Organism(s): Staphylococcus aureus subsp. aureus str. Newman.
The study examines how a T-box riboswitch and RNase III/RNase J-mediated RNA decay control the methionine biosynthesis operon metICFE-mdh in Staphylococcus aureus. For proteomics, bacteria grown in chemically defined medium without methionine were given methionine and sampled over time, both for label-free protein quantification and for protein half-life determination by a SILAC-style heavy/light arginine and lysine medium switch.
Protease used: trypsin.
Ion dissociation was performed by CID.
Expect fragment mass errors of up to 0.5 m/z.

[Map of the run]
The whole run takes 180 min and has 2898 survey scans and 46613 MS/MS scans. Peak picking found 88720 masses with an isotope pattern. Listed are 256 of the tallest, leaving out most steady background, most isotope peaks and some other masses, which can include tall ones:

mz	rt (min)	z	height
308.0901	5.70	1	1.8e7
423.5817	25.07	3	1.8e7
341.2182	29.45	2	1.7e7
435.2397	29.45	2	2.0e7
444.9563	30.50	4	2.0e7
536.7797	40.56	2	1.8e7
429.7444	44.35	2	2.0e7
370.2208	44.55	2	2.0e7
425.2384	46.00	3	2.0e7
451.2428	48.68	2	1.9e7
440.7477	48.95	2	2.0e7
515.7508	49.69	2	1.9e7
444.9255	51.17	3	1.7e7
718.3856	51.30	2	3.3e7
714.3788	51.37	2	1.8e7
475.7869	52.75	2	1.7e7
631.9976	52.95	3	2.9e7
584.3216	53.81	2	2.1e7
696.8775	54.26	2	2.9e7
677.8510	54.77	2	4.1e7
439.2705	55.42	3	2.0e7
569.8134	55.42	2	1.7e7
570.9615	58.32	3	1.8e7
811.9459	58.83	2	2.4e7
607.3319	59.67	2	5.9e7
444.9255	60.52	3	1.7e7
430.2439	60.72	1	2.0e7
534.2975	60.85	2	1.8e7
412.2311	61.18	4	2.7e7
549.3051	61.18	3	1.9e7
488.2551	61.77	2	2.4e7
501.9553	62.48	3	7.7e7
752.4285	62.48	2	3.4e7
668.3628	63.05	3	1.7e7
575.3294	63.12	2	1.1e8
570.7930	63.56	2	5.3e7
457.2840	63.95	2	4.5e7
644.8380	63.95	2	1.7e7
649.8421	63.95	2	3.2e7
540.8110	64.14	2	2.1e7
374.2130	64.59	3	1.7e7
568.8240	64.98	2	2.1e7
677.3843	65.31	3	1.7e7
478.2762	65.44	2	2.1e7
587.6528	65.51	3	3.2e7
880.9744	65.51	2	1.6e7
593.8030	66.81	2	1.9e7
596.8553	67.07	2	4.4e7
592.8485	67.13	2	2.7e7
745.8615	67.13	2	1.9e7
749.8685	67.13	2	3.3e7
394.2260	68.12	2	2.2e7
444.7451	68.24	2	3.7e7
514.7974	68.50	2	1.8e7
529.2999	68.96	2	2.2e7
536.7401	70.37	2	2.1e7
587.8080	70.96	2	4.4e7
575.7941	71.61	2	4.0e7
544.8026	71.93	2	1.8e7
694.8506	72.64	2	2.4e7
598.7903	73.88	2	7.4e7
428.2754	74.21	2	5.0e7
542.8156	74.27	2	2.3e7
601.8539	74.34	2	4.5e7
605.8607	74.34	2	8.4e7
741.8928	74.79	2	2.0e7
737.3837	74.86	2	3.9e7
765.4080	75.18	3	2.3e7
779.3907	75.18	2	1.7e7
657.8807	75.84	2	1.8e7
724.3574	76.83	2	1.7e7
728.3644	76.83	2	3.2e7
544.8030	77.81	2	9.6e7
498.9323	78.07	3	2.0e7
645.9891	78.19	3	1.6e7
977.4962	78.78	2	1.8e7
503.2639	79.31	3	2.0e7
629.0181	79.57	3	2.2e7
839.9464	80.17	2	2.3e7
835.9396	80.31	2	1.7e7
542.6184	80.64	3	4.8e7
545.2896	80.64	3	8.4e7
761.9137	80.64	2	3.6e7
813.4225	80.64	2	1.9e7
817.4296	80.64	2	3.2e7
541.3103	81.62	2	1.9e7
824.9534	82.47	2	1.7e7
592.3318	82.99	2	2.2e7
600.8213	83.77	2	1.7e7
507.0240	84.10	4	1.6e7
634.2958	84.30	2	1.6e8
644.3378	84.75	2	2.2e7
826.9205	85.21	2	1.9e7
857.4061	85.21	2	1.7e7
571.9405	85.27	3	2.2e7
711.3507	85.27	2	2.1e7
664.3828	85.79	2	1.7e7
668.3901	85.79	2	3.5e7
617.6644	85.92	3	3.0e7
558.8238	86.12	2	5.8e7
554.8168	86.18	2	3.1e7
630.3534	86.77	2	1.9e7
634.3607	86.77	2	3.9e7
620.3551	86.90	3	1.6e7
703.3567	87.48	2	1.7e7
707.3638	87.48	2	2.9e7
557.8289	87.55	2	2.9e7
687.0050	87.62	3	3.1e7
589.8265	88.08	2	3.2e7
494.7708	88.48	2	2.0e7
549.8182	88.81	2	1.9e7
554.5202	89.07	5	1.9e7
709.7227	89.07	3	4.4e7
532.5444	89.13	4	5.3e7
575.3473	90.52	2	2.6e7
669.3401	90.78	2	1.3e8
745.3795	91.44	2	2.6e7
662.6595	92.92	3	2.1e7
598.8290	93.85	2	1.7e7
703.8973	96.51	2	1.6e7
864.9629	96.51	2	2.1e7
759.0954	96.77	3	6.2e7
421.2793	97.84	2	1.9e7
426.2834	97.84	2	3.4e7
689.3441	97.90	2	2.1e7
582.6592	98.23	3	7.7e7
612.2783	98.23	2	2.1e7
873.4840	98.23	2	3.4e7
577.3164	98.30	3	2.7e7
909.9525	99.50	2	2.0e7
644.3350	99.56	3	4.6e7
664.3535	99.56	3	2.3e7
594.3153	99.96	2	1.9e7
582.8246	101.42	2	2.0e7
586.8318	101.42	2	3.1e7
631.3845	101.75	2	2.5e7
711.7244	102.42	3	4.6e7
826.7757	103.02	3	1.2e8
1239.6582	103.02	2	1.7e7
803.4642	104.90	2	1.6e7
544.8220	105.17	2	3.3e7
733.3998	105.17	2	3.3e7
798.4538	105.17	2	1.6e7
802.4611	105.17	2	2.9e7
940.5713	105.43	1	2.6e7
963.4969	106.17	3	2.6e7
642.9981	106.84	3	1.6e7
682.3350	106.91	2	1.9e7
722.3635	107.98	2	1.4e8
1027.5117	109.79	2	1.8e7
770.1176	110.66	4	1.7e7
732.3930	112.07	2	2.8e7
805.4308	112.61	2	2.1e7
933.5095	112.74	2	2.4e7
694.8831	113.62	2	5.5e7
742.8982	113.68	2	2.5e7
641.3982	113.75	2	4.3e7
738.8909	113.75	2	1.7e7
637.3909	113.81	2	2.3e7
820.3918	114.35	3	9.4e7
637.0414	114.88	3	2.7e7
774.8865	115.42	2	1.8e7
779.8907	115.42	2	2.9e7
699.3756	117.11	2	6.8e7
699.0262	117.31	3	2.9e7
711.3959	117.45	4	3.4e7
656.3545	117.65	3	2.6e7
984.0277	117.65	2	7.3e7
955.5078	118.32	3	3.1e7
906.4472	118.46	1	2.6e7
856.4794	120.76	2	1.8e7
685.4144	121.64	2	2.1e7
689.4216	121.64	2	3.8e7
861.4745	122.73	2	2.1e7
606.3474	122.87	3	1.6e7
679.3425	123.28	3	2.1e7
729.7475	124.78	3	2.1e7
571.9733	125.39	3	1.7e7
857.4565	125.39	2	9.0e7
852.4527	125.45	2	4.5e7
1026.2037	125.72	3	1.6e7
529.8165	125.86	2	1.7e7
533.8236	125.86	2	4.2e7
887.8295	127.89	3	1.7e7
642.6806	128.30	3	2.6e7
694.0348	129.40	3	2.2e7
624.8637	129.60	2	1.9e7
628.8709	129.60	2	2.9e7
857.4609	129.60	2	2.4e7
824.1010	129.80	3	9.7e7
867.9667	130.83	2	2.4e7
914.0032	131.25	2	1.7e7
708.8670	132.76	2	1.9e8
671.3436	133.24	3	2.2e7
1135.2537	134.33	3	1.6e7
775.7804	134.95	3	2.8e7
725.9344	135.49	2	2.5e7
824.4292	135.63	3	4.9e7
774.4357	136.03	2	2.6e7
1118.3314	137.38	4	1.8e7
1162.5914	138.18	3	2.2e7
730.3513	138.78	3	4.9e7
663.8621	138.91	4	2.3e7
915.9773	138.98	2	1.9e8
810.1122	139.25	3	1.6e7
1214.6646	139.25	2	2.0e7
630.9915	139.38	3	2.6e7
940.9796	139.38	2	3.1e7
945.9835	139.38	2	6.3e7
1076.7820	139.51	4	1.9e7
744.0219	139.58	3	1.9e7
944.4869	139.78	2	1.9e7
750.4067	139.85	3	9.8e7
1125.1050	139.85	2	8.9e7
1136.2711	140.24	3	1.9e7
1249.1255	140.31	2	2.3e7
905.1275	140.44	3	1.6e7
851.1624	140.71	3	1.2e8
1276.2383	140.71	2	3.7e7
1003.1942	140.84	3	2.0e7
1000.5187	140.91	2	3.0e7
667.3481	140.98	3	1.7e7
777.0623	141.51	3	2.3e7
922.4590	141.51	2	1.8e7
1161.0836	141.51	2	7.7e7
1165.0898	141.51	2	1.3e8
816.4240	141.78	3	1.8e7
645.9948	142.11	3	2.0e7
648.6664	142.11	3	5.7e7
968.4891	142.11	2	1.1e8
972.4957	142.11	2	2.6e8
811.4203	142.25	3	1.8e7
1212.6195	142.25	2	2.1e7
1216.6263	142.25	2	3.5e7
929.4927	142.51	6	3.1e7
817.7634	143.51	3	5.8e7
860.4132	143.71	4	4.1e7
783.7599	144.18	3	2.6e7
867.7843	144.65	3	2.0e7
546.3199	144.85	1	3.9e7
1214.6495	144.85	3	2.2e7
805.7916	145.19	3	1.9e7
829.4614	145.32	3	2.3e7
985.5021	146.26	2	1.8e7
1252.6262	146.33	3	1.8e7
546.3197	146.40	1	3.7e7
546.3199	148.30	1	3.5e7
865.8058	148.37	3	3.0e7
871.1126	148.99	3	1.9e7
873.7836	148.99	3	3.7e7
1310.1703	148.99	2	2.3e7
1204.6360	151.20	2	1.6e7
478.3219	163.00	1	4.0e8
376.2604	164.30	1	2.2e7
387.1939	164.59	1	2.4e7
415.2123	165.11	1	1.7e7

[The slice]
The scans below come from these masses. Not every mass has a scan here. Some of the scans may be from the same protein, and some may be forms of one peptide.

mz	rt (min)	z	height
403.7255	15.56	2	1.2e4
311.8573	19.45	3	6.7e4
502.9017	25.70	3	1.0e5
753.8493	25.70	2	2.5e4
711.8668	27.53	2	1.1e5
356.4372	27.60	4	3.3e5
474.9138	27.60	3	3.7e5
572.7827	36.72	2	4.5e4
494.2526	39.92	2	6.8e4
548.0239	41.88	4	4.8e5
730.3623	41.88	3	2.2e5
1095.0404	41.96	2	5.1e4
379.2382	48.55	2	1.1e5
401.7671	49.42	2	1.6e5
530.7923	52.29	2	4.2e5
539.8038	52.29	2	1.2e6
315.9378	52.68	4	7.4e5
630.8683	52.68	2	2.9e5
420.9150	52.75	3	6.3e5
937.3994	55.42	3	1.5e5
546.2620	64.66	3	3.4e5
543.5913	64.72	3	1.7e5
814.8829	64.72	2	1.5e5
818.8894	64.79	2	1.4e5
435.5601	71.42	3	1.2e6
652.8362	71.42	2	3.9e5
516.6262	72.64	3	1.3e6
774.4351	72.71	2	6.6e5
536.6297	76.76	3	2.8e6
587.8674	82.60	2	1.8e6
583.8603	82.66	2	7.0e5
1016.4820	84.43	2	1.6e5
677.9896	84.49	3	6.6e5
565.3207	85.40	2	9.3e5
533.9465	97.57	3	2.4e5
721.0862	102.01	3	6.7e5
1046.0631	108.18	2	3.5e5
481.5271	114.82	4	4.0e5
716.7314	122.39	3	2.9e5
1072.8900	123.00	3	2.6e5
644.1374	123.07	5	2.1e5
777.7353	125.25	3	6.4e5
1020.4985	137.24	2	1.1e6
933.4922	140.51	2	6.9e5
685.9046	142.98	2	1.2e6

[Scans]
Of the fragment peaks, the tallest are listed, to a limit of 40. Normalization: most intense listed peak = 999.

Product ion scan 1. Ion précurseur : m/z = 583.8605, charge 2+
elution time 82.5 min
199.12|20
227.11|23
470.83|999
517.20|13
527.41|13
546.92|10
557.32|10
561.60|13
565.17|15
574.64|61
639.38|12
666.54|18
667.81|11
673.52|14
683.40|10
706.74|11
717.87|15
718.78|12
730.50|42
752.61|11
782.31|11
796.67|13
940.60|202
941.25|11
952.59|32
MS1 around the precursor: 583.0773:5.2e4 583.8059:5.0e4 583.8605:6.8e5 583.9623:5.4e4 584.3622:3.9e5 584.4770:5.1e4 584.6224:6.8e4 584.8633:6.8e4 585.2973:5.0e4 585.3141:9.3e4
Labelled peaks:
730.50	y8
940.60	y10
470.83	y10 2+
227.11	b2
Ranking:
1. IIPLGGVGEIAK	90%

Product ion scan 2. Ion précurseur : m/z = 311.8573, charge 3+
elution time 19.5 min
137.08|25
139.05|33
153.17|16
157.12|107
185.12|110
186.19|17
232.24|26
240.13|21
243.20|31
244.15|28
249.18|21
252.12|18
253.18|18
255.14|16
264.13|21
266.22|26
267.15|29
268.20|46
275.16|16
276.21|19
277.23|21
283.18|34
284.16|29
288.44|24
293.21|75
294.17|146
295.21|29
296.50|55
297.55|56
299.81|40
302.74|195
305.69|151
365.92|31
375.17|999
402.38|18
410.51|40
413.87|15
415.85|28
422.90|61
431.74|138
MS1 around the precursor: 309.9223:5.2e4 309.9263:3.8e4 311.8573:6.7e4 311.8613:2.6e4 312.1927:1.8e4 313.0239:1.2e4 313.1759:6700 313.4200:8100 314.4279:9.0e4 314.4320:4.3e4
Labelled peaks:
268.20	y2
375.17	y6 2+
431.74	y7 2+
185.12	b2
157.12	a2
Ranking:
1. ALSK[Label:13C(6)15N(2)]EEIK[Label:13C(6)15N(2)]	85%
2. anything else	15%

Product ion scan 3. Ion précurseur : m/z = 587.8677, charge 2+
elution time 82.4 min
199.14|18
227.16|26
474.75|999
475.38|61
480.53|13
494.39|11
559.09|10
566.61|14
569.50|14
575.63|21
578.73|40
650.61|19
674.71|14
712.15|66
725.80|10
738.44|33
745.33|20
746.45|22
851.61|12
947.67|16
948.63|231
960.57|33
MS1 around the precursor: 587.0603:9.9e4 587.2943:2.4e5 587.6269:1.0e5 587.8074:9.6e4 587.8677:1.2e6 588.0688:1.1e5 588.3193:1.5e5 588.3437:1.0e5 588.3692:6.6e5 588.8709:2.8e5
Compared with scan 1, this peptide measures about 8.01 Da heavier. Shared peaks include scan 1's b2. Moved by the same mass, divided by the ion's charge: that scan's y8 to 738.44, y10 to 948.63, y10 2+ to 474.75.
Labelled peaks:
738.44	y8
948.63	y10
474.75	y10 2+
227.16	b2
494.39	b5
Ranking:
1. IIPLGGVGEIAK[Label:13C(6)15N(2)]	90%

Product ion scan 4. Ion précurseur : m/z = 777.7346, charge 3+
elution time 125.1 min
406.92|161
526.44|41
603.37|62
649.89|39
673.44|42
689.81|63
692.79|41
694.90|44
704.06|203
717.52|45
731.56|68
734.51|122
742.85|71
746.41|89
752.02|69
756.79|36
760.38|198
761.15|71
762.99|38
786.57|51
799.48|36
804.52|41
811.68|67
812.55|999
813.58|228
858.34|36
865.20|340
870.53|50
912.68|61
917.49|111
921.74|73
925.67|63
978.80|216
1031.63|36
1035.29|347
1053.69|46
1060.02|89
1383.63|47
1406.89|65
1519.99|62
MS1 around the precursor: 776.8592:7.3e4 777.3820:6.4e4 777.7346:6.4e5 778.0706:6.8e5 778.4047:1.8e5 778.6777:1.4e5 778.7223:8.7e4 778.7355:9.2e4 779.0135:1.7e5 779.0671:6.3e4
Labelled peaks:
812.55	y7
406.92	y7 2+
925.67	y8
731.56	y12 2+
799.48	y13 2+
865.20	y14 2+
921.74	y15 2+
978.80	y16 2+
1035.29	y17 2+
603.37	b5
734.51	b6
870.53	b7
1406.89	b11
704.06	b11 2+
1519.99	b12
760.38	b12 2+
912.68	y15-H2O 2+
717.52	b6-NH3
813.58	y7 isotope
Ranking:
1. MMINIMK[Label:13C(6)15N(2)]PEYFIPVQGEFK[Label:13C(6)15N(2)]	99%

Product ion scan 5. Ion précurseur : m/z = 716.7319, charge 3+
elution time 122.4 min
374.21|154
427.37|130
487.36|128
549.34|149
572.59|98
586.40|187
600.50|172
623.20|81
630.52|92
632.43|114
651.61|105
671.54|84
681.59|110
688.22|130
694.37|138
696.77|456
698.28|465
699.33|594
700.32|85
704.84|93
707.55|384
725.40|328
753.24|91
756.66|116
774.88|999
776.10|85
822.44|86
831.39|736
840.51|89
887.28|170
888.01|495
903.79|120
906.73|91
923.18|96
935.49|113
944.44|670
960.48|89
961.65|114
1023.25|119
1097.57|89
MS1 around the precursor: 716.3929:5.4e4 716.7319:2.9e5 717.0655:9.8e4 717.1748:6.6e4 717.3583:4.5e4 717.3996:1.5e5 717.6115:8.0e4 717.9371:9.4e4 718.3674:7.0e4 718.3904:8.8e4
Labelled peaks:
427.37	y3
1097.57	y9
549.34	y9 2+
632.43	y10 2+
696.77	y11 2+
725.40	y12 2+
774.88	y13 2+
831.39	y14 2+
888.01	y15 2+
944.44	y16 2+
374.21	b3
487.36	b4
600.50	b5
699.33	b6
756.66	b7
681.59	b6-H2O
671.54	a6
700.32	b6 isotope
Ranking:
1. LFILLVGER[Label:13C(6)15N(4)]PEEVTDLER[Label:13C(6)15N(4)]	99%

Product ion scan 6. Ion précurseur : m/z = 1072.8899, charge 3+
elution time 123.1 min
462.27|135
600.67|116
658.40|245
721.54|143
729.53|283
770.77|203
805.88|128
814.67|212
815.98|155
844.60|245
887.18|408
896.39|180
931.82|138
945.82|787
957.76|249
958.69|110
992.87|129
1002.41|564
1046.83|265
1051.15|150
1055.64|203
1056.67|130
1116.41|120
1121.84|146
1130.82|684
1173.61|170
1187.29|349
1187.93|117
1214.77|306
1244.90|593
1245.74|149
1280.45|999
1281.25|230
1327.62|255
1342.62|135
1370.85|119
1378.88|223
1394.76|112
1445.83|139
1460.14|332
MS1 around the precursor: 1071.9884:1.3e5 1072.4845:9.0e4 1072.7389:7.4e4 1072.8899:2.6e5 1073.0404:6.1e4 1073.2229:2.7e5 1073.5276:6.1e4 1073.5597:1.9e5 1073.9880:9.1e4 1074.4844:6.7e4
Labelled peaks:
462.27	y4
658.40	y6
729.53	y7
844.60	y8
957.76	y9
1214.77	y11
1327.62	y12
1370.85	b13
721.54	b14 2+
814.67	b16 2+
896.39	b17 2+
945.82	b18 2+
1002.41	b19 2+
1130.82	b21 2+
1187.29	b22 2+
1244.90	b23 2+
1280.45	b24 2+
1460.14	b27 2+
887.18	b17-H2O 2+
1121.84	b21-H2O 2+
958.69	y9 isotope
Ranking:
1. GIFLTHGHEHAIGAVSYVLEQLDAPVYGSK[Label:13C(6)15N(2)]	99%

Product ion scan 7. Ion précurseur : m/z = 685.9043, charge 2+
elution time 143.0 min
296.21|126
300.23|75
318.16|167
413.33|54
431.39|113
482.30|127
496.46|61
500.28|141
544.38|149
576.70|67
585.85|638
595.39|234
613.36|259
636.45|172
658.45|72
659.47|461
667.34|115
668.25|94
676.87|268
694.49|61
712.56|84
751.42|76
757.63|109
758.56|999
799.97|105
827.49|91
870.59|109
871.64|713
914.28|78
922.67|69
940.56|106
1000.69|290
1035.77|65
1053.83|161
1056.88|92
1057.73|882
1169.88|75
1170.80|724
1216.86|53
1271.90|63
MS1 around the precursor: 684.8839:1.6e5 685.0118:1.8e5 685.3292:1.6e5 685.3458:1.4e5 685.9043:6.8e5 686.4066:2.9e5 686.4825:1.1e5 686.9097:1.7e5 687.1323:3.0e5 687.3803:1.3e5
Labelled peaks:
318.16	y2
431.39	y3
544.38	y4
659.47	y5
758.56	y6
871.64	y7
1000.69	y8
1057.73	y9
1170.80	y10
585.85	y10 2+
1271.90	y11
636.45	y11 2+
500.28	b5
613.36	b6
712.56	b7
827.49	b8
940.56	b9
1053.83	b10
1216.86	b11
300.23	y2-H2O
413.33	y3-H2O
296.21	b3-H2O
482.30	b5-H2O
595.39	b6-H2O
694.49	b7-H2O
922.67	b9-H2O
1035.77	b10-H2O
676.87	precursor-H2O 2+
Ranking:
1. VTLGEIVDLLYK[Label:13C(6)15N(2)]	99%

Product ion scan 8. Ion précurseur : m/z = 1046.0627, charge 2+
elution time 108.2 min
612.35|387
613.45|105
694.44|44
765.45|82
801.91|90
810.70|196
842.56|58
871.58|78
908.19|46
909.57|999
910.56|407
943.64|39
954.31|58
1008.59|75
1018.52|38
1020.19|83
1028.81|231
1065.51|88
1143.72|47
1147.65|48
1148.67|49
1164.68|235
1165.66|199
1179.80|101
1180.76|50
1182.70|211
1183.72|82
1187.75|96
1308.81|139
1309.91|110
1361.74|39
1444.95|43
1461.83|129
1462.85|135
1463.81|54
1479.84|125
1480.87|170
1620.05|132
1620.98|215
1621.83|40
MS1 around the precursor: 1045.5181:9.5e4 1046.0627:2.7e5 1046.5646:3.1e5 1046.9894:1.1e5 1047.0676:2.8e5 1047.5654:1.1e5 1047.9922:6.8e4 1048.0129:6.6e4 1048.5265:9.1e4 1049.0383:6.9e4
Labelled peaks:
612.35	y5
909.57	y8
1179.80	y11
1308.81	y12
1620.05	y15
810.70	y15 2+
954.31	y18 2+
1182.70	b12
1479.84	b15
694.44	y6-NH3
765.45	b8-H2O
1164.68	b12-H2O
1461.83	b15-H2O
1462.85	b15-NH3
1065.51	b11-H2O or y10
613.45	y5 isotope
910.56	y8 isotope
1180.76	y11 isotope
1183.72	b12 isotope
1309.91	y12 isotope
1463.81	b15-NH3 isotope
Ranking:
1. AIEGTPTIENGVPTVPNVFK[Label:13C(6)15N(2)]	90%

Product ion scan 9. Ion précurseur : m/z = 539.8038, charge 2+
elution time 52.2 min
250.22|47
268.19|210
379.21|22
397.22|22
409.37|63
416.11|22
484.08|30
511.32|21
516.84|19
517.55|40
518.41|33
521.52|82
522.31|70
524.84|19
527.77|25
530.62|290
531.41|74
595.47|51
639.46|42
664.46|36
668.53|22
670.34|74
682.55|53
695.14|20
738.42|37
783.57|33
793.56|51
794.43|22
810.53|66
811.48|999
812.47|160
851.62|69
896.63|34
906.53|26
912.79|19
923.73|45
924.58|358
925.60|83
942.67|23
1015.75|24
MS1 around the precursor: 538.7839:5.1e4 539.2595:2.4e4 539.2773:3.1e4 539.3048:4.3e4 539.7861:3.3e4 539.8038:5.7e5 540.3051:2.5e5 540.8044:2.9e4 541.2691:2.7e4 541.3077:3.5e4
Labelled peaks:
268.19	y2
397.22	y3
670.34	y5
409.37	b3
595.47	b4
682.55	b5
811.48	b6
924.58	b7
250.22	y2-H2O
664.46	b5-H2O
793.56	b6-H2O
906.53	b7-H2O
783.57	a6
896.63	a7
530.62	precursor-H2O 2+
812.47	b6 isotope
925.60	b7 isotope
Ranking:
1. R[Label:13C(6)15N(4)]IEWSEIK[Label:13C(6)15N(2)]	99%

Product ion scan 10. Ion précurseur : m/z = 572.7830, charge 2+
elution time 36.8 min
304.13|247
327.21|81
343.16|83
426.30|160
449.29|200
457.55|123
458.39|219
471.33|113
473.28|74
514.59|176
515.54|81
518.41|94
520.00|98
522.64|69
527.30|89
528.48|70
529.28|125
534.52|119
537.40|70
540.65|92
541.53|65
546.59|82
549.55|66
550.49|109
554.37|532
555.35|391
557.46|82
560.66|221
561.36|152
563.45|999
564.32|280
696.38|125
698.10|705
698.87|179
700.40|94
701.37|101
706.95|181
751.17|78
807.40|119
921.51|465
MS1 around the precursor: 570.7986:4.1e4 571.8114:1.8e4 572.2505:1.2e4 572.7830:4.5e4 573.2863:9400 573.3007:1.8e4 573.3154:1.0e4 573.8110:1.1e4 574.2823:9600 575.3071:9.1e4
Labelled peaks:
449.29	y3
807.40	y6
921.51	y7
529.28	y8 2+
696.38	b6
563.45	precursor-H2O 2+
Ranking:
1. SK[Label:13C(6)15N(2)]NNEDFFK[Label:13C(6)15N(2)]	99%

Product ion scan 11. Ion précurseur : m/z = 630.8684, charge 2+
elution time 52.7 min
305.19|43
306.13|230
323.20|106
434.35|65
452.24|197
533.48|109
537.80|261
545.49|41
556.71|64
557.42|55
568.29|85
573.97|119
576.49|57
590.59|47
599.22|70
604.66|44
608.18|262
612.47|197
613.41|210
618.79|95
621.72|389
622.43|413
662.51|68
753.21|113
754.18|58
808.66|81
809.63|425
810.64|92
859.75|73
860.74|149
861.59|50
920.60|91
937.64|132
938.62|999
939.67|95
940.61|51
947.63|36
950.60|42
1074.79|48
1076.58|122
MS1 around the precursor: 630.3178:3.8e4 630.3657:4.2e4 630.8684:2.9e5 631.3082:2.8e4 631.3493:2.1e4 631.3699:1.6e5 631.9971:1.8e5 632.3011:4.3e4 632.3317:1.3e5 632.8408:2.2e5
Labelled peaks:
533.48	y4
662.51	y5
809.63	y6
938.62	y7
1074.79	y8
537.80	y8 2+
323.20	b2
452.24	b3
599.22	b4
1076.58	b8
920.60	y7-H2O
305.19	b2-H2O
306.13	b2-NH3
621.72	precursor-H2O 2+
810.64	y6 isotope
939.67	y7 isotope
Ranking:
1. WK[Label:13C(6)15N(2)]EFEVIK[Label:13C(6)15N(2)]R[Label:13C(6)15N(4)]	99%

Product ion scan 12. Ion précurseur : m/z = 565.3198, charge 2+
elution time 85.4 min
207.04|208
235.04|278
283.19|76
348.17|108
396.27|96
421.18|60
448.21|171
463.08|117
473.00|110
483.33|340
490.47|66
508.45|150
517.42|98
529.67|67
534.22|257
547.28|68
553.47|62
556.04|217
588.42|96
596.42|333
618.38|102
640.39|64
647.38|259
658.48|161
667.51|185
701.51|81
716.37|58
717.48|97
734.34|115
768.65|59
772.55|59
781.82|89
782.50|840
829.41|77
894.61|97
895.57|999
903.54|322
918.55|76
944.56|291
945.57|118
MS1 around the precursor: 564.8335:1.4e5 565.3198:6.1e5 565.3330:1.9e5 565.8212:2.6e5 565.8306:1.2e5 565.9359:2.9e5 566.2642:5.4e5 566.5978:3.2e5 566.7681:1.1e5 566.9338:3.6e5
Labelled peaks:
283.19	y3
396.27	y4
483.33	y5
596.42	y6
667.51	y7
782.50	y8
895.57	y9
448.21	y9 2+
529.67	y10 2+
235.04	b2
348.17	b3
534.22	b5
647.38	b6
734.34	b7
918.55	b9
716.37	b7-H2O
829.41	b8-H2O
207.04	a2
Ranking:
1. AYIDAISIAGK[Label:13C(6)15N(2)]	99%

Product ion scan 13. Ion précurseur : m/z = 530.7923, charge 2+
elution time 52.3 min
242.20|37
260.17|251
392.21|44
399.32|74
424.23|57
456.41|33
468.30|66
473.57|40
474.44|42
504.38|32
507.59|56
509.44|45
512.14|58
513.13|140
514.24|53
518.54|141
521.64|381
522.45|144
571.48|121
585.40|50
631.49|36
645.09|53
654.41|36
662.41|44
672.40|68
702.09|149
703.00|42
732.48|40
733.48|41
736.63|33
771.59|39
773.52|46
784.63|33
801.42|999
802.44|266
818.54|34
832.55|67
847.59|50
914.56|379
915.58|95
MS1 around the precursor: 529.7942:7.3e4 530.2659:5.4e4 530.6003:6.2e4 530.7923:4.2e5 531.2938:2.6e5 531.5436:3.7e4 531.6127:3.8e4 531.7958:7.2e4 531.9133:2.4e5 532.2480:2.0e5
Labelled peaks:
260.17	y2
662.41	y5
399.32	b3
585.40	b4
672.40	b5
801.42	b6
914.56	b7
654.41	b5-H2O
521.64	precursor-H2O 2+
802.44	b6 isotope
915.58	b7 isotope
Ranking:
1. RIEWSEIK	99%

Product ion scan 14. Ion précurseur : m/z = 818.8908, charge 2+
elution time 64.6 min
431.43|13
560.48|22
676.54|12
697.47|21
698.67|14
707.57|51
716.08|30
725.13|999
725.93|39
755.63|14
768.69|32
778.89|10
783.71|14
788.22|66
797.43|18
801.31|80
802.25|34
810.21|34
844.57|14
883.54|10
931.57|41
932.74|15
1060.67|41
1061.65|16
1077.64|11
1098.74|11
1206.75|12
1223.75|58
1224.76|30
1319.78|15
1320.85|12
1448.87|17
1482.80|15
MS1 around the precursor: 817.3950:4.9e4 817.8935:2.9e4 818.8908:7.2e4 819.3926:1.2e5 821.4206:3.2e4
Labelled peaks:
431.43	y3
560.48	y4
697.47	y5
931.57	y7
1223.75	y9
725.13	y11 2+
768.69	y12 2+
1077.64	b9
1482.80	b12
716.08	y11-H2O 2+
810.21	precursor-H2O 2+
932.74	y7 isotope
1224.76	y9 isotope
Ranking:
1. TSPQYESFHELYK[Label:13C(6)15N(2)]	99%

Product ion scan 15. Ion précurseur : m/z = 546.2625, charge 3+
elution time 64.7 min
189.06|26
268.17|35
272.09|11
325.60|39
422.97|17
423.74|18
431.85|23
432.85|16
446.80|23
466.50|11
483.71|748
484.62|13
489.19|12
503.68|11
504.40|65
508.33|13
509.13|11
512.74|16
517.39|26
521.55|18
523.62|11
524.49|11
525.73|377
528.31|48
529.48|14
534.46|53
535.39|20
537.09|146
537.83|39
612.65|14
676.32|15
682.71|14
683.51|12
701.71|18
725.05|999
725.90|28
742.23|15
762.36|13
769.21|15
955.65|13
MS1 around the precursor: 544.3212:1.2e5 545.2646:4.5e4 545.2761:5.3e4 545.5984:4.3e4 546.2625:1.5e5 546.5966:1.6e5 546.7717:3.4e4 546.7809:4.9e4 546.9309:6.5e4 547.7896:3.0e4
Labelled peaks:
725.05	y11 2+
483.71	y11 3+
189.06	b2
268.17	b3-H2O
Ranking:
1. TSPQYESFHELYK[Label:13C(6)15N(2)]	99%

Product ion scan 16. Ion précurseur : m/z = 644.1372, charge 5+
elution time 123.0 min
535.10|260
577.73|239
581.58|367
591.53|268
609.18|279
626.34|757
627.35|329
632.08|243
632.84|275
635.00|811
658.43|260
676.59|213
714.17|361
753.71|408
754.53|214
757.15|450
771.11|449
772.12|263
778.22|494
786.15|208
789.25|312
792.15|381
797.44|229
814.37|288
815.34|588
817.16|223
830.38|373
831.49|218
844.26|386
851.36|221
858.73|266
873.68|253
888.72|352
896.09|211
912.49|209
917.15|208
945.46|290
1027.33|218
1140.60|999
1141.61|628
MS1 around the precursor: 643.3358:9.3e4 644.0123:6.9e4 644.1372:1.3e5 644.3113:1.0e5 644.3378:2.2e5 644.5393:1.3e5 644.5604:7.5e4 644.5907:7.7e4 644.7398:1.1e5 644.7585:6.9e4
The same neutral mass as scan 6, at another charge and at about the same time. The peaks in common include that scan's b16 2+, b18 2+, y6 and y8.
Labelled peaks:
658.43	y6
844.26	y8
714.17	y13 2+
888.72	y16 2+
771.11	b15 2+
814.37	b16 2+
945.46	b18 2+
792.15	b22 3+
896.09	b17 2+ or y25 3+
Ranking:
1. GIFLTHGHEHAIGAVSYVLEQLDAPVYGSK[Label:13C(6)15N(2)]	90%

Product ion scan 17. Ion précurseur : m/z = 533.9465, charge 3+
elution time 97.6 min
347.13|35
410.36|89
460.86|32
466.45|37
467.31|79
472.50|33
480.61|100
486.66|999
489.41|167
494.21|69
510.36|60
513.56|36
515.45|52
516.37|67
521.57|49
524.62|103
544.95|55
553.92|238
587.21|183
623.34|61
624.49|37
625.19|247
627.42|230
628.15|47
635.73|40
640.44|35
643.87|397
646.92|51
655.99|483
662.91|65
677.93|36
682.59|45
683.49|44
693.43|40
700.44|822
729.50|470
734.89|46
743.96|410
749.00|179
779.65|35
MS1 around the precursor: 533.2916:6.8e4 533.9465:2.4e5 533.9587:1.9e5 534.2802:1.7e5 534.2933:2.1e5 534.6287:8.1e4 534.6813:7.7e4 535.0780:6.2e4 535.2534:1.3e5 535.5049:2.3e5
Labelled peaks:
587.21	y9 2+
643.87	y10 2+
700.44	y11 2+
743.96	y12 2+
Ranking:
1. LSILDDNFNHIYK[Label:13C(6)15N(2)]	99%

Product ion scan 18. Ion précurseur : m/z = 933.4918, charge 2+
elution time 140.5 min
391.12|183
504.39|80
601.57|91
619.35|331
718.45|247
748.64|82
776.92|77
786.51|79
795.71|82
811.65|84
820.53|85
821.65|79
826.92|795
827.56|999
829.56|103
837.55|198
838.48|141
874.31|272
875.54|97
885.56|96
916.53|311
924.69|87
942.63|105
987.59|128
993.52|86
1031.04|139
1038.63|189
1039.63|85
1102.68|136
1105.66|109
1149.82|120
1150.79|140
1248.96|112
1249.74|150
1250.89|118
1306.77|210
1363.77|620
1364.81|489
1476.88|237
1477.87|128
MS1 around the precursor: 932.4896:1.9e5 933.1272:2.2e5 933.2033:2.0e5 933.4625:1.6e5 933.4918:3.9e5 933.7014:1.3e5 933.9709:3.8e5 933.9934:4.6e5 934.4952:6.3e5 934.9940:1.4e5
Labelled peaks:
837.55	y7
1150.79	y10
826.92	y14 2+
829.56	b7
942.63	b8
1249.74	b11
820.53	y7-NH3
811.65	b7-H2O
1250.89	b11 isotope
Ranking:
1. TLPFEQILSGYAEVYK[Label:13C(6)15N(2)]	75%
2. anything else	25%

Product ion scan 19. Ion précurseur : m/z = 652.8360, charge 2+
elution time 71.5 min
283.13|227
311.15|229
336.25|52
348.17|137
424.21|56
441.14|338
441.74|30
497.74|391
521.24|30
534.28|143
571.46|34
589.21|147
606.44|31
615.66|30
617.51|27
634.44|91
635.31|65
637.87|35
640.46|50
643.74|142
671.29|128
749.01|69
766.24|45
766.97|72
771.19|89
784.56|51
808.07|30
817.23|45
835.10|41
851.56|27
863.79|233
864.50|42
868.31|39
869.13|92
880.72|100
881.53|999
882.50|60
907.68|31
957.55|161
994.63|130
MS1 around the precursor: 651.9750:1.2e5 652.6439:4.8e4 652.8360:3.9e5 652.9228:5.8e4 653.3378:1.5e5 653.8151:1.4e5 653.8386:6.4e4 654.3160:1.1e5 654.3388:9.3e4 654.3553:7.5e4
Labelled peaks:
348.17	y2
534.28	y4
671.29	y5
336.25	y5 2+
784.56	y6
881.53	y7
441.14	y7 2+
994.63	y8
497.74	y8 2+
571.46	y9 2+
311.15	b2
424.21	b3
521.24	b4
634.44	b5
957.55	b8
864.50	y7-NH3
283.13	a2
606.44	a5
643.74	precursor-H2O 2+
882.50	y7 isotope
Ranking:
1. YFLPIHGEYR[Label:13C(6)15N(4)]	99%

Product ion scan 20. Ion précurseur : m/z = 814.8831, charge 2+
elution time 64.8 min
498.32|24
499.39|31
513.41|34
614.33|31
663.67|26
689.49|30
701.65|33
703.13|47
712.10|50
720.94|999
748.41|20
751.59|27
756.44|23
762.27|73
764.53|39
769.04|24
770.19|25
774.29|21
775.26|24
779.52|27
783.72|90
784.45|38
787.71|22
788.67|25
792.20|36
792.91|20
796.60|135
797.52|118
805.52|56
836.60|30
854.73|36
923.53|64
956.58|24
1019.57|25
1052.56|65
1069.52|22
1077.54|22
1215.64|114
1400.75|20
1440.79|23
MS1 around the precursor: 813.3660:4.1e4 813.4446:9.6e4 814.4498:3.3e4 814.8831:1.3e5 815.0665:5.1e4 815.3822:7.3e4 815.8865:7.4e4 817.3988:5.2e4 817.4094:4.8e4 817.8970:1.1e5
Compared with scan 14, this peptide measures about 8.02 Da lighter. Recurring here: scan 14's b9. Moved by the same mass, divided by the ion's charge: scan 14's y5 to 689.49, y9 to 1215.64, y11 2+ to 720.94, y12 2+ to 764.53.
Labelled peaks:
689.49	y5
836.60	y6
1052.56	y8
1215.64	y9
1440.79	y11
720.94	y11 2+
764.53	y12 2+
1077.54	b9
Ranking:
1. TSPQYESFHELYK	99%

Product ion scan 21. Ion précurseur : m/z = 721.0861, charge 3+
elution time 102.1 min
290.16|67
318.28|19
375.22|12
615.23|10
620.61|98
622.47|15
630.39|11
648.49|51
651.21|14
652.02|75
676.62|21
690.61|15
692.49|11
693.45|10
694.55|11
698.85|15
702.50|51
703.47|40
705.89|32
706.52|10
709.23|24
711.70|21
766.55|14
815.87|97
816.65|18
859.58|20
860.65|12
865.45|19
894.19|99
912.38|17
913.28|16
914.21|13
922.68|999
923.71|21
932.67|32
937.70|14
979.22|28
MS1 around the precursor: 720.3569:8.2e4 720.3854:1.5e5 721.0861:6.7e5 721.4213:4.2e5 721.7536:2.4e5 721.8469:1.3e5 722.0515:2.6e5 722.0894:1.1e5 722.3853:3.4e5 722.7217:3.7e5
Labelled peaks: none made
Ranking: unknown

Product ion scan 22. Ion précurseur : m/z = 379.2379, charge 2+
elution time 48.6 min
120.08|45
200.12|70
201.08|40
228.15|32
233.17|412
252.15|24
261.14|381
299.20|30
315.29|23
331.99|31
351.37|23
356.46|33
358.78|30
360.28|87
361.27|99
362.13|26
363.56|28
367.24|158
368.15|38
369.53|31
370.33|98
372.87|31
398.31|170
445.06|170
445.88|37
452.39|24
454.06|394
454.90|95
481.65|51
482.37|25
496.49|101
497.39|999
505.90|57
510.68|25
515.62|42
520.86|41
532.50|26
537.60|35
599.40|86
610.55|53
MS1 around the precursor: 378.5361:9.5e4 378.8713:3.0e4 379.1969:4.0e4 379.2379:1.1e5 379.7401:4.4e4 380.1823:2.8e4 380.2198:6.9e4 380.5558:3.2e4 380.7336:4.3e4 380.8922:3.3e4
Labelled peaks:
299.20	y3
398.31	y4
497.39	y5
610.55	y6
261.14	b2
360.28	b3
233.17	a2
370.33	precursor-H2O 2+
Ranking:
1. FLVVSGK[Label:13C(6)15N(2)]	90%

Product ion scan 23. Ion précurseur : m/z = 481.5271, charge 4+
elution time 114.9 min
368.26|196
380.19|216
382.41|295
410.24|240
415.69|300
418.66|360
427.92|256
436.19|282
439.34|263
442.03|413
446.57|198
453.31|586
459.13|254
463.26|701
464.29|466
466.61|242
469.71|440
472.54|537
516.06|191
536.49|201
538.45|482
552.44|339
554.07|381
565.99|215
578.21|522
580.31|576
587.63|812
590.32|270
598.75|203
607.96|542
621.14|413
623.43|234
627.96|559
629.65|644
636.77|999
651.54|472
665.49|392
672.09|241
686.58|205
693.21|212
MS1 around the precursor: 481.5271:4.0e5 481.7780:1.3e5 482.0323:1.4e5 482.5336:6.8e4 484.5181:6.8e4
Labelled peaks: none made
Ranking: unassigned

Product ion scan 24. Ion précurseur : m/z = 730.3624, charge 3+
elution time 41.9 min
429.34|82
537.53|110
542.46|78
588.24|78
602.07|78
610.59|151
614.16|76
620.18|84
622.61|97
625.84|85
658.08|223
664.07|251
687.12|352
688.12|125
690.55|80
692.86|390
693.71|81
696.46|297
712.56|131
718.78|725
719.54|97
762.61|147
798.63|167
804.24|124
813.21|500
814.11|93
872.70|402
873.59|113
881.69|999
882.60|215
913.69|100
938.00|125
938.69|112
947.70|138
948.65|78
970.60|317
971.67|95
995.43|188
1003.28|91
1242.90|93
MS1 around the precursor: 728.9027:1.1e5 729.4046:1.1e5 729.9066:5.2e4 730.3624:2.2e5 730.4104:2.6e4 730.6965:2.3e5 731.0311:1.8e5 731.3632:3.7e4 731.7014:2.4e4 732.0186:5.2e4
Labelled peaks:
429.34	y3
542.46	y4
798.63	y6
913.69	y7
970.60	y8
1242.90	y11
690.55	y12 2+
718.78	y13 2+
762.61	y14 2+
813.21	y15 2+
881.69	y16 2+
588.24	y16 3+
995.43	y18 2+
664.07	y18 3+
692.86	y19 3+
947.70	b9
610.59	b12 2+
696.46	b14 2+
1003.28	b19 2+
804.24	y15-H2O 2+
537.53	b11-H2O 2+ or a5
948.65	b9 isotope
971.67	y8 isotope
Ranking:
1. ISNIHTSGHGSQGDQQLMLR[Label:13C(6)15N(4)]	99%

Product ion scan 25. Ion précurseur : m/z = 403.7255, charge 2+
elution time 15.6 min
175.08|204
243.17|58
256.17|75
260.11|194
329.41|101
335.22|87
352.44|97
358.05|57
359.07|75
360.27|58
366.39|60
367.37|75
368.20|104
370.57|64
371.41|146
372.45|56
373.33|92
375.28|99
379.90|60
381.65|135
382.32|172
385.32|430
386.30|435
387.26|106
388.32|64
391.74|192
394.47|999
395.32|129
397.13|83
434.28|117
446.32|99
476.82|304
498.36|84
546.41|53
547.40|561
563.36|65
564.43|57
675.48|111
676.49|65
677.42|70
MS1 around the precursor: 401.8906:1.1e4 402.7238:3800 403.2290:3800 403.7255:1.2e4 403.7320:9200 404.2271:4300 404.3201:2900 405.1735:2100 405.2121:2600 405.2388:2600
Labelled peaks:
434.28	y4
547.40	y5
675.48	y6
260.11	b2
373.33	b3
243.17	b2-NH3
563.36	b5-H2O
394.47	precursor-H2O 2+
Ranking:
1. MQIAHAK[Label:13C(6)15N(2)]	90%

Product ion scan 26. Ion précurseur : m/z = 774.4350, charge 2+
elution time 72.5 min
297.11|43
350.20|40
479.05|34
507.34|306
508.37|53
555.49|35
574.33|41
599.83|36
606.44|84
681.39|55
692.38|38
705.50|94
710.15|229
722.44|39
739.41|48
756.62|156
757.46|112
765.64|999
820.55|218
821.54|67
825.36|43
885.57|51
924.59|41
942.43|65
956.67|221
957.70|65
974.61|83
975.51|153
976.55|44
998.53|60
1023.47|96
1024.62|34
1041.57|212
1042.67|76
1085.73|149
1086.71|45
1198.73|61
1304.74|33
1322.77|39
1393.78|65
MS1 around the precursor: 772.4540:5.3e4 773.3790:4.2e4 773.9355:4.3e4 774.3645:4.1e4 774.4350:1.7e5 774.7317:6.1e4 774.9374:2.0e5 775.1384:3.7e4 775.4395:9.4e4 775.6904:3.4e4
Labelled peaks:
297.11	y3
507.34	y5
606.44	y6
705.50	y7
820.55	y8
956.67	y9
479.05	y9 2+
1085.73	y10
1198.73	y11
599.83	y11 2+
681.39	y12 2+
710.15	y13 2+
350.20	b3
942.43	b8
1041.57	b9
1322.77	b12
1393.78	b13
574.33	b5-H2O
825.36	b7-H2O
924.59	b8-H2O
1023.47	b9-H2O
1304.74	b12-H2O
765.64	precursor-H2O 2+
508.37	y5 isotope
821.54	y8 isotope
957.70	y9 isotope
1042.67	b9 isotope
1086.71	y10 isotope
Ranking:
1. EGYLEK[Label:13C(6)15N(2)]DVVPIAAK[Label:13C(6)15N(2)]	99%

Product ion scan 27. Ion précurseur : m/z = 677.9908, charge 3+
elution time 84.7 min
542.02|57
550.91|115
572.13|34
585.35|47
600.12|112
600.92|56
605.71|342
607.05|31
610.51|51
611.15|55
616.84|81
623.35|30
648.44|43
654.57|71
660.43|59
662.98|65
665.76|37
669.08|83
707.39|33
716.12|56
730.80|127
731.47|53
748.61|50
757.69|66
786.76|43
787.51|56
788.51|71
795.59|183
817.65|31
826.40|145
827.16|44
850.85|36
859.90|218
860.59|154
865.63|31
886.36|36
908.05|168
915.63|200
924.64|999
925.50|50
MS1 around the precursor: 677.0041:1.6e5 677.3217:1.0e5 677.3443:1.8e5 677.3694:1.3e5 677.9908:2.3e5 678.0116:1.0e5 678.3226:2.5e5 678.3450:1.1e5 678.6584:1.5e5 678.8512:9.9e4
Labelled peaks:
550.91	y9 2+
600.12	y10 2+
730.80	y12 2+
795.59	y13 2+
859.90	y14 2+
924.64	y15 2+
616.84	y15 3+
572.13	b5
915.63	y15-H2O 2+
Ranking:
1. ALEEENFVQFHTATMEK[Label:13C(6)15N(2)]	85%
2. anything else	15%

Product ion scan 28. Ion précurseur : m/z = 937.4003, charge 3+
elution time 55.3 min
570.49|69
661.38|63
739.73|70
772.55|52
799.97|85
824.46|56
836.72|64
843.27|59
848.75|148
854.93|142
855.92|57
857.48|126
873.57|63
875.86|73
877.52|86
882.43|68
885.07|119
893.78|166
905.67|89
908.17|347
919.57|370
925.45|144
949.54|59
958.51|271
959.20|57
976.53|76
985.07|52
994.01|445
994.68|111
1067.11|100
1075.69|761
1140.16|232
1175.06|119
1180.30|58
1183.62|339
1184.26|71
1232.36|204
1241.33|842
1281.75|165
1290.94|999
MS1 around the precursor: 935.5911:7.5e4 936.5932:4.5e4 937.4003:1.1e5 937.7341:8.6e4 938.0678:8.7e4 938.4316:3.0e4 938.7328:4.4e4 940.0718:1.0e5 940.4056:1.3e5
Labelled peaks:
976.53	y8
799.97	y13 2+
857.48	y14 2+
908.17	y15 2+
994.01	y17 2+
1075.69	y18 2+
1140.16	y19 2+
1183.62	y20 2+
1241.33	y21 2+
1290.94	y22 2+
661.38	b6
824.46	b7
949.54	y16-H2O 2+
985.07	y17-H2O 2+
1281.75	y22-H2O 2+
958.51	y16 2+ or y8-H2O
1232.36	y21-H2O 2+ or y21-NH3 2+
Ranking:
1. TEVDSEYATTDNEEHIQEQSNQDK	99%

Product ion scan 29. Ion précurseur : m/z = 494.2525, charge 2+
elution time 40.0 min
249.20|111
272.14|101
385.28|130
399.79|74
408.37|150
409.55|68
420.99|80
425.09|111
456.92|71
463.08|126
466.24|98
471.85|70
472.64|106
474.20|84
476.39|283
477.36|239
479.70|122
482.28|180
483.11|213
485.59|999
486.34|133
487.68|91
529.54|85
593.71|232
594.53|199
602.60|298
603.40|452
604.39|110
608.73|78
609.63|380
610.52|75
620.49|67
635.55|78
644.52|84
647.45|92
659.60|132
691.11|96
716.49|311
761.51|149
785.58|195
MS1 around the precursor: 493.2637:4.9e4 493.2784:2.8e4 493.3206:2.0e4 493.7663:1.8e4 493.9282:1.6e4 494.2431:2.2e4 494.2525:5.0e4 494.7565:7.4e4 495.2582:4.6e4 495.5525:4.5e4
Labelled peaks:
603.40	y5
716.49	y6
408.37	y7 2+
272.14	b3
385.28	b4
456.92	y8-H2O 2+
482.28	b5-NH3
485.59	precursor-H2O 2+
604.39	y5 isotope
Ranking:
1. GDVINYNGK[Label:13C(6)15N(2)]	98%

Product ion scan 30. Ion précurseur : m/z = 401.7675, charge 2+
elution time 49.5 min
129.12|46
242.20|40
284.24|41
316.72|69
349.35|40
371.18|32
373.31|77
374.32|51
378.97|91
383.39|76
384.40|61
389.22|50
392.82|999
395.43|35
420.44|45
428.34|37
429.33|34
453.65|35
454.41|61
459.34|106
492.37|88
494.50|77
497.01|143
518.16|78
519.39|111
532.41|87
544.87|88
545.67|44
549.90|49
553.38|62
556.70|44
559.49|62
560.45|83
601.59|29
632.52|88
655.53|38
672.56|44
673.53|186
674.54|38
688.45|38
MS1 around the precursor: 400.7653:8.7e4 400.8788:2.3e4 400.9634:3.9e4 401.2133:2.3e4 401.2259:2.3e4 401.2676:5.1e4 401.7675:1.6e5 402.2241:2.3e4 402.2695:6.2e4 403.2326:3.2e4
Labelled peaks:
349.35	y3
420.44	y4
519.39	y5
632.52	y6
373.31	y7 2+
284.24	b3
383.39	b4
454.41	b5
392.82	precursor-H2O 2+
Ranking:
1. GLIVAPPK[Label:13C(6)15N(2)]	98%

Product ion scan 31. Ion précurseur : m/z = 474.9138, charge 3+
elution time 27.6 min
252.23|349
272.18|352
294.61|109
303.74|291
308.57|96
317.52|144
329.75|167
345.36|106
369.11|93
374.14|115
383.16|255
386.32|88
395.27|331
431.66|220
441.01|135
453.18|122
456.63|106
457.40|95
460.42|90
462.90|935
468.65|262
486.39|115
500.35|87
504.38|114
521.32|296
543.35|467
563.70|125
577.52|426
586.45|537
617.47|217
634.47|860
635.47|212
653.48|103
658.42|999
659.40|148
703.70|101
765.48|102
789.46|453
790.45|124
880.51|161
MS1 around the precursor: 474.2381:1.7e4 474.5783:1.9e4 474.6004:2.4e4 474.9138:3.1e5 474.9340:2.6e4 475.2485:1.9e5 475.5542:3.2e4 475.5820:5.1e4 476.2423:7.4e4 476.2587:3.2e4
Labelled peaks:
252.23	y2
486.39	y4
543.35	y5
272.18	y5 2+
658.42	y6
329.75	y6 2+
789.46	y7
395.27	y7 2+
500.35	y9 2+
521.32	b4
634.47	b5
765.48	b6
383.16	b6 2+
880.51	b7
441.01	b7 2+
586.45	b10 2+
460.42	b8-H2O 2+
577.52	b10-H2O 2+
635.47	b5 isotope
659.40	y6 isotope
790.45	y7 isotope
Ranking:
1. QR[Label:13C(6)15N(4)]EPLMDGPHPK[Label:13C(6)15N(2)]	99%

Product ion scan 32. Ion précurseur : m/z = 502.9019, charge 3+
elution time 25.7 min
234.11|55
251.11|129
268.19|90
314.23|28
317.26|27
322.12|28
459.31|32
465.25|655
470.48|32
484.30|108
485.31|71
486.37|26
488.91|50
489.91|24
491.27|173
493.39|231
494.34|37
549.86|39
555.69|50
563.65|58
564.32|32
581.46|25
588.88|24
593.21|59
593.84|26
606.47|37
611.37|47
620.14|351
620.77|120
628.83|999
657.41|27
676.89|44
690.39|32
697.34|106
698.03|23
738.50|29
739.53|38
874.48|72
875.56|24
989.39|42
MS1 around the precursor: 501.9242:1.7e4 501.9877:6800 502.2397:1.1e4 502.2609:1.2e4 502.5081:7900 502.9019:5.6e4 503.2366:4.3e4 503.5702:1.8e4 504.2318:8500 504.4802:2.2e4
Labelled peaks:
268.19	y2
657.41	y5
874.48	y7
549.86	y9 2+
593.21	y10 2+
628.83	y11 2+
697.34	y12 2+
465.25	y12 3+
251.11	b2
322.12	b3
317.26	b6 2+
690.39	b7
491.27	b9 2+
555.69	b10 2+
620.14	b11 2+
676.89	b12 2+
875.56	y7 isotope
Ranking:
1. IHASSHGC[Carbamidomethyl]MEELK[Label:13C(6)15N(2)]	99%

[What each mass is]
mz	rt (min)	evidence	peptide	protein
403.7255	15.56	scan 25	MQIAHAK[Label:13C(6)15N(2)]	rnj2
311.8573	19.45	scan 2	ALSK[Label:13C(6)15N(2)]EEIK[Label:13C(6)15N(2)]	DUF2188 domain-containing protein (A0A0H3KIU5)
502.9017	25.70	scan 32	IHASSHGC[Carbamidomethyl]MEELK[Label:13C(6)15N(2)]	rnj2
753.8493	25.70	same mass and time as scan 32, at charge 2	IHASSHGC[Carbamidomethyl]MEELK[Label:13C(6)15N(2)]	rnj2
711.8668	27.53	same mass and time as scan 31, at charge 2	QR[Label:13C(6)15N(4)]EPLMDGPHPK[Label:13C(6)15N(2)]	DUF2188 domain-containing protein (A0A0H3KIU5)
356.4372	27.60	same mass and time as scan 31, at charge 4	QR[Label:13C(6)15N(4)]EPLMDGPHPK[Label:13C(6)15N(2)]	DUF2188 domain-containing protein (A0A0H3KIU5)
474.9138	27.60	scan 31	QR[Label:13C(6)15N(4)]EPLMDGPHPK[Label:13C(6)15N(2)]	DUF2188 domain-containing protein (A0A0H3KIU5)
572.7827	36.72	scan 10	SK[Label:13C(6)15N(2)]NNEDFFK[Label:13C(6)15N(2)]	rho
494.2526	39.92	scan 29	GDVINYNGK[Label:13C(6)15N(2)]	rnj2
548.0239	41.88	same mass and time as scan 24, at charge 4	ISNIHTSGHGSQGDQQLMLR[Label:13C(6)15N(4)]	rnj1
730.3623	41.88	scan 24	ISNIHTSGHGSQGDQQLMLR[Label:13C(6)15N(4)]	rnj1
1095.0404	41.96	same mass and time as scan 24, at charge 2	ISNIHTSGHGSQGDQQLMLR[Label:13C(6)15N(4)]	rnj1
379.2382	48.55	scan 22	FLVVSGK[Label:13C(6)15N(2)]	capF
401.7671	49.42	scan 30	GLIVAPPK[Label:13C(6)15N(2)]	rho
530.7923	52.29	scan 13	RIEWSEIK	rnj2
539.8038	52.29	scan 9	R[Label:13C(6)15N(4)]IEWSEIK[Label:13C(6)15N(2)]	rnj2
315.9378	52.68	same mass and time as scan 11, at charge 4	WK[Label:13C(6)15N(2)]EFEVIK[Label:13C(6)15N(2)]R[Label:13C(6)15N(4)]	DUF2188 domain-containing protein (A0A0H3KIU5)
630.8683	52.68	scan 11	WK[Label:13C(6)15N(2)]EFEVIK[Label:13C(6)15N(2)]R[Label:13C(6)15N(4)]	DUF2188 domain-containing protein (A0A0H3KIU5)
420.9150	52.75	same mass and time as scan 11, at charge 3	WK[Label:13C(6)15N(2)]EFEVIK[Label:13C(6)15N(2)]R[Label:13C(6)15N(4)]	DUF2188 domain-containing protein (A0A0H3KIU5)
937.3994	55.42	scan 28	TEVDSEYATTDNEEHIQEQSNQDK	DUF2188 domain-containing protein (A0A0H3KIU5)
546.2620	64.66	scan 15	TSPQYESFHELYK[Label:13C(6)15N(2)]	rho
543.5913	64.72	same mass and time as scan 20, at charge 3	TSPQYESFHELYK	rho
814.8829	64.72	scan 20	TSPQYESFHELYK	rho
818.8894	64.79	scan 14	TSPQYESFHELYK[Label:13C(6)15N(2)]	rho
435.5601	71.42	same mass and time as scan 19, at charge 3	YFLPIHGEYR[Label:13C(6)15N(4)]	rnj1
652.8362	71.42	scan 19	YFLPIHGEYR[Label:13C(6)15N(4)]	rnj1
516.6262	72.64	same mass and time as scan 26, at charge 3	EGYLEK[Label:13C(6)15N(2)]DVVPIAAK[Label:13C(6)15N(2)]	DUF2188 domain-containing protein (A0A0H3KIU5)
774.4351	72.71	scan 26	EGYLEK[Label:13C(6)15N(2)]DVVPIAAK[Label:13C(6)15N(2)]	DUF2188 domain-containing protein (A0A0H3KIU5)
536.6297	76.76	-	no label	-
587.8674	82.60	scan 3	IIPLGGVGEIAK[Label:13C(6)15N(2)]	rnj2
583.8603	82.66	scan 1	IIPLGGVGEIAK	rnj2
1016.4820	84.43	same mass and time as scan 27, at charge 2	ALEEENFVQFHTATMEK[Label:13C(6)15N(2)]	DUF2188 domain-containing protein (A0A0H3KIU5)
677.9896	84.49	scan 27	ALEEENFVQFHTATMEK[Label:13C(6)15N(2)]	DUF2188 domain-containing protein (A0A0H3KIU5)
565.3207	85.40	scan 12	AYIDAISIAGK[Label:13C(6)15N(2)]	azoR
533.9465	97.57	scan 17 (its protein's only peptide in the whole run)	LSILDDNFNHIYK[Label:13C(6)15N(2)]	Uncharacterized protein (A0A0H3KAI5) (rests on one peptide)
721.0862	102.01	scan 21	no label	-
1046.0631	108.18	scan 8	AIEGTPTIENGVPTVPNVFK[Label:13C(6)15N(2)]	capF
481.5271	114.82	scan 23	no label	-
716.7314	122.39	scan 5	LFILLVGER[Label:13C(6)15N(4)]PEEVTDLER[Label:13C(6)15N(4)]	rho
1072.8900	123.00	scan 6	GIFLTHGHEHAIGAVSYVLEQLDAPVYGSK[Label:13C(6)15N(2)]	rnj2
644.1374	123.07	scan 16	GIFLTHGHEHAIGAVSYVLEQLDAPVYGSK[Label:13C(6)15N(2)]	rnj2
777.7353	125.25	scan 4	MMINIMK[Label:13C(6)15N(2)]PEYFIPVQGEFK[Label:13C(6)15N(2)]	rnj2
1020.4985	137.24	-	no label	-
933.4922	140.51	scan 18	TLPFEQILSGYAEVYK[Label:13C(6)15N(2)] (uncertain)	aroB, if the peptide is right
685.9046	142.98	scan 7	VTLGEIVDLLYK[Label:13C(6)15N(2)]	capF

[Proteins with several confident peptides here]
- Scans 1, 3, 4, 6, 9, 13, 16, 25, 29 and 32: 7 peptides of Ribonuclease J 2 (rnj2, Q99UJ7). These scans cover residues 13-24, 71-100, 365-403, 421-429 and 522-529 of its 557 residues.
- Scans 2, 11, 26, 27, 28 and 31: 6 peptides of DUF2188 domain-containing protein (NWMN_2406, A0A0H3KIU5). These scans cover residues 36-44, 57-70, 78-126 and 143-154 of its 162 residues.
- Scans 5, 10, 14, 15, 20 and 30: 4 peptides of Transcription termination factor Rho (rho, A0A0H3KHZ8). These scans cover residues 7-19, 182-189, 212-229 and 413-421 of its 438 residues.
- Scans 7, 8 and 22: 3 peptides of Capsular polysaccharide synthesis enzyme CapF (capF, A0A0H3KDF0). These scans cover residues 183-214 and 297-303 of its 369 residues.
- Scans 19 and 24: 2 peptides of Ribonuclease J 1 (rnj1, Q99V09). These scans cover residues 360-379 and 385-394 of its 565 residues.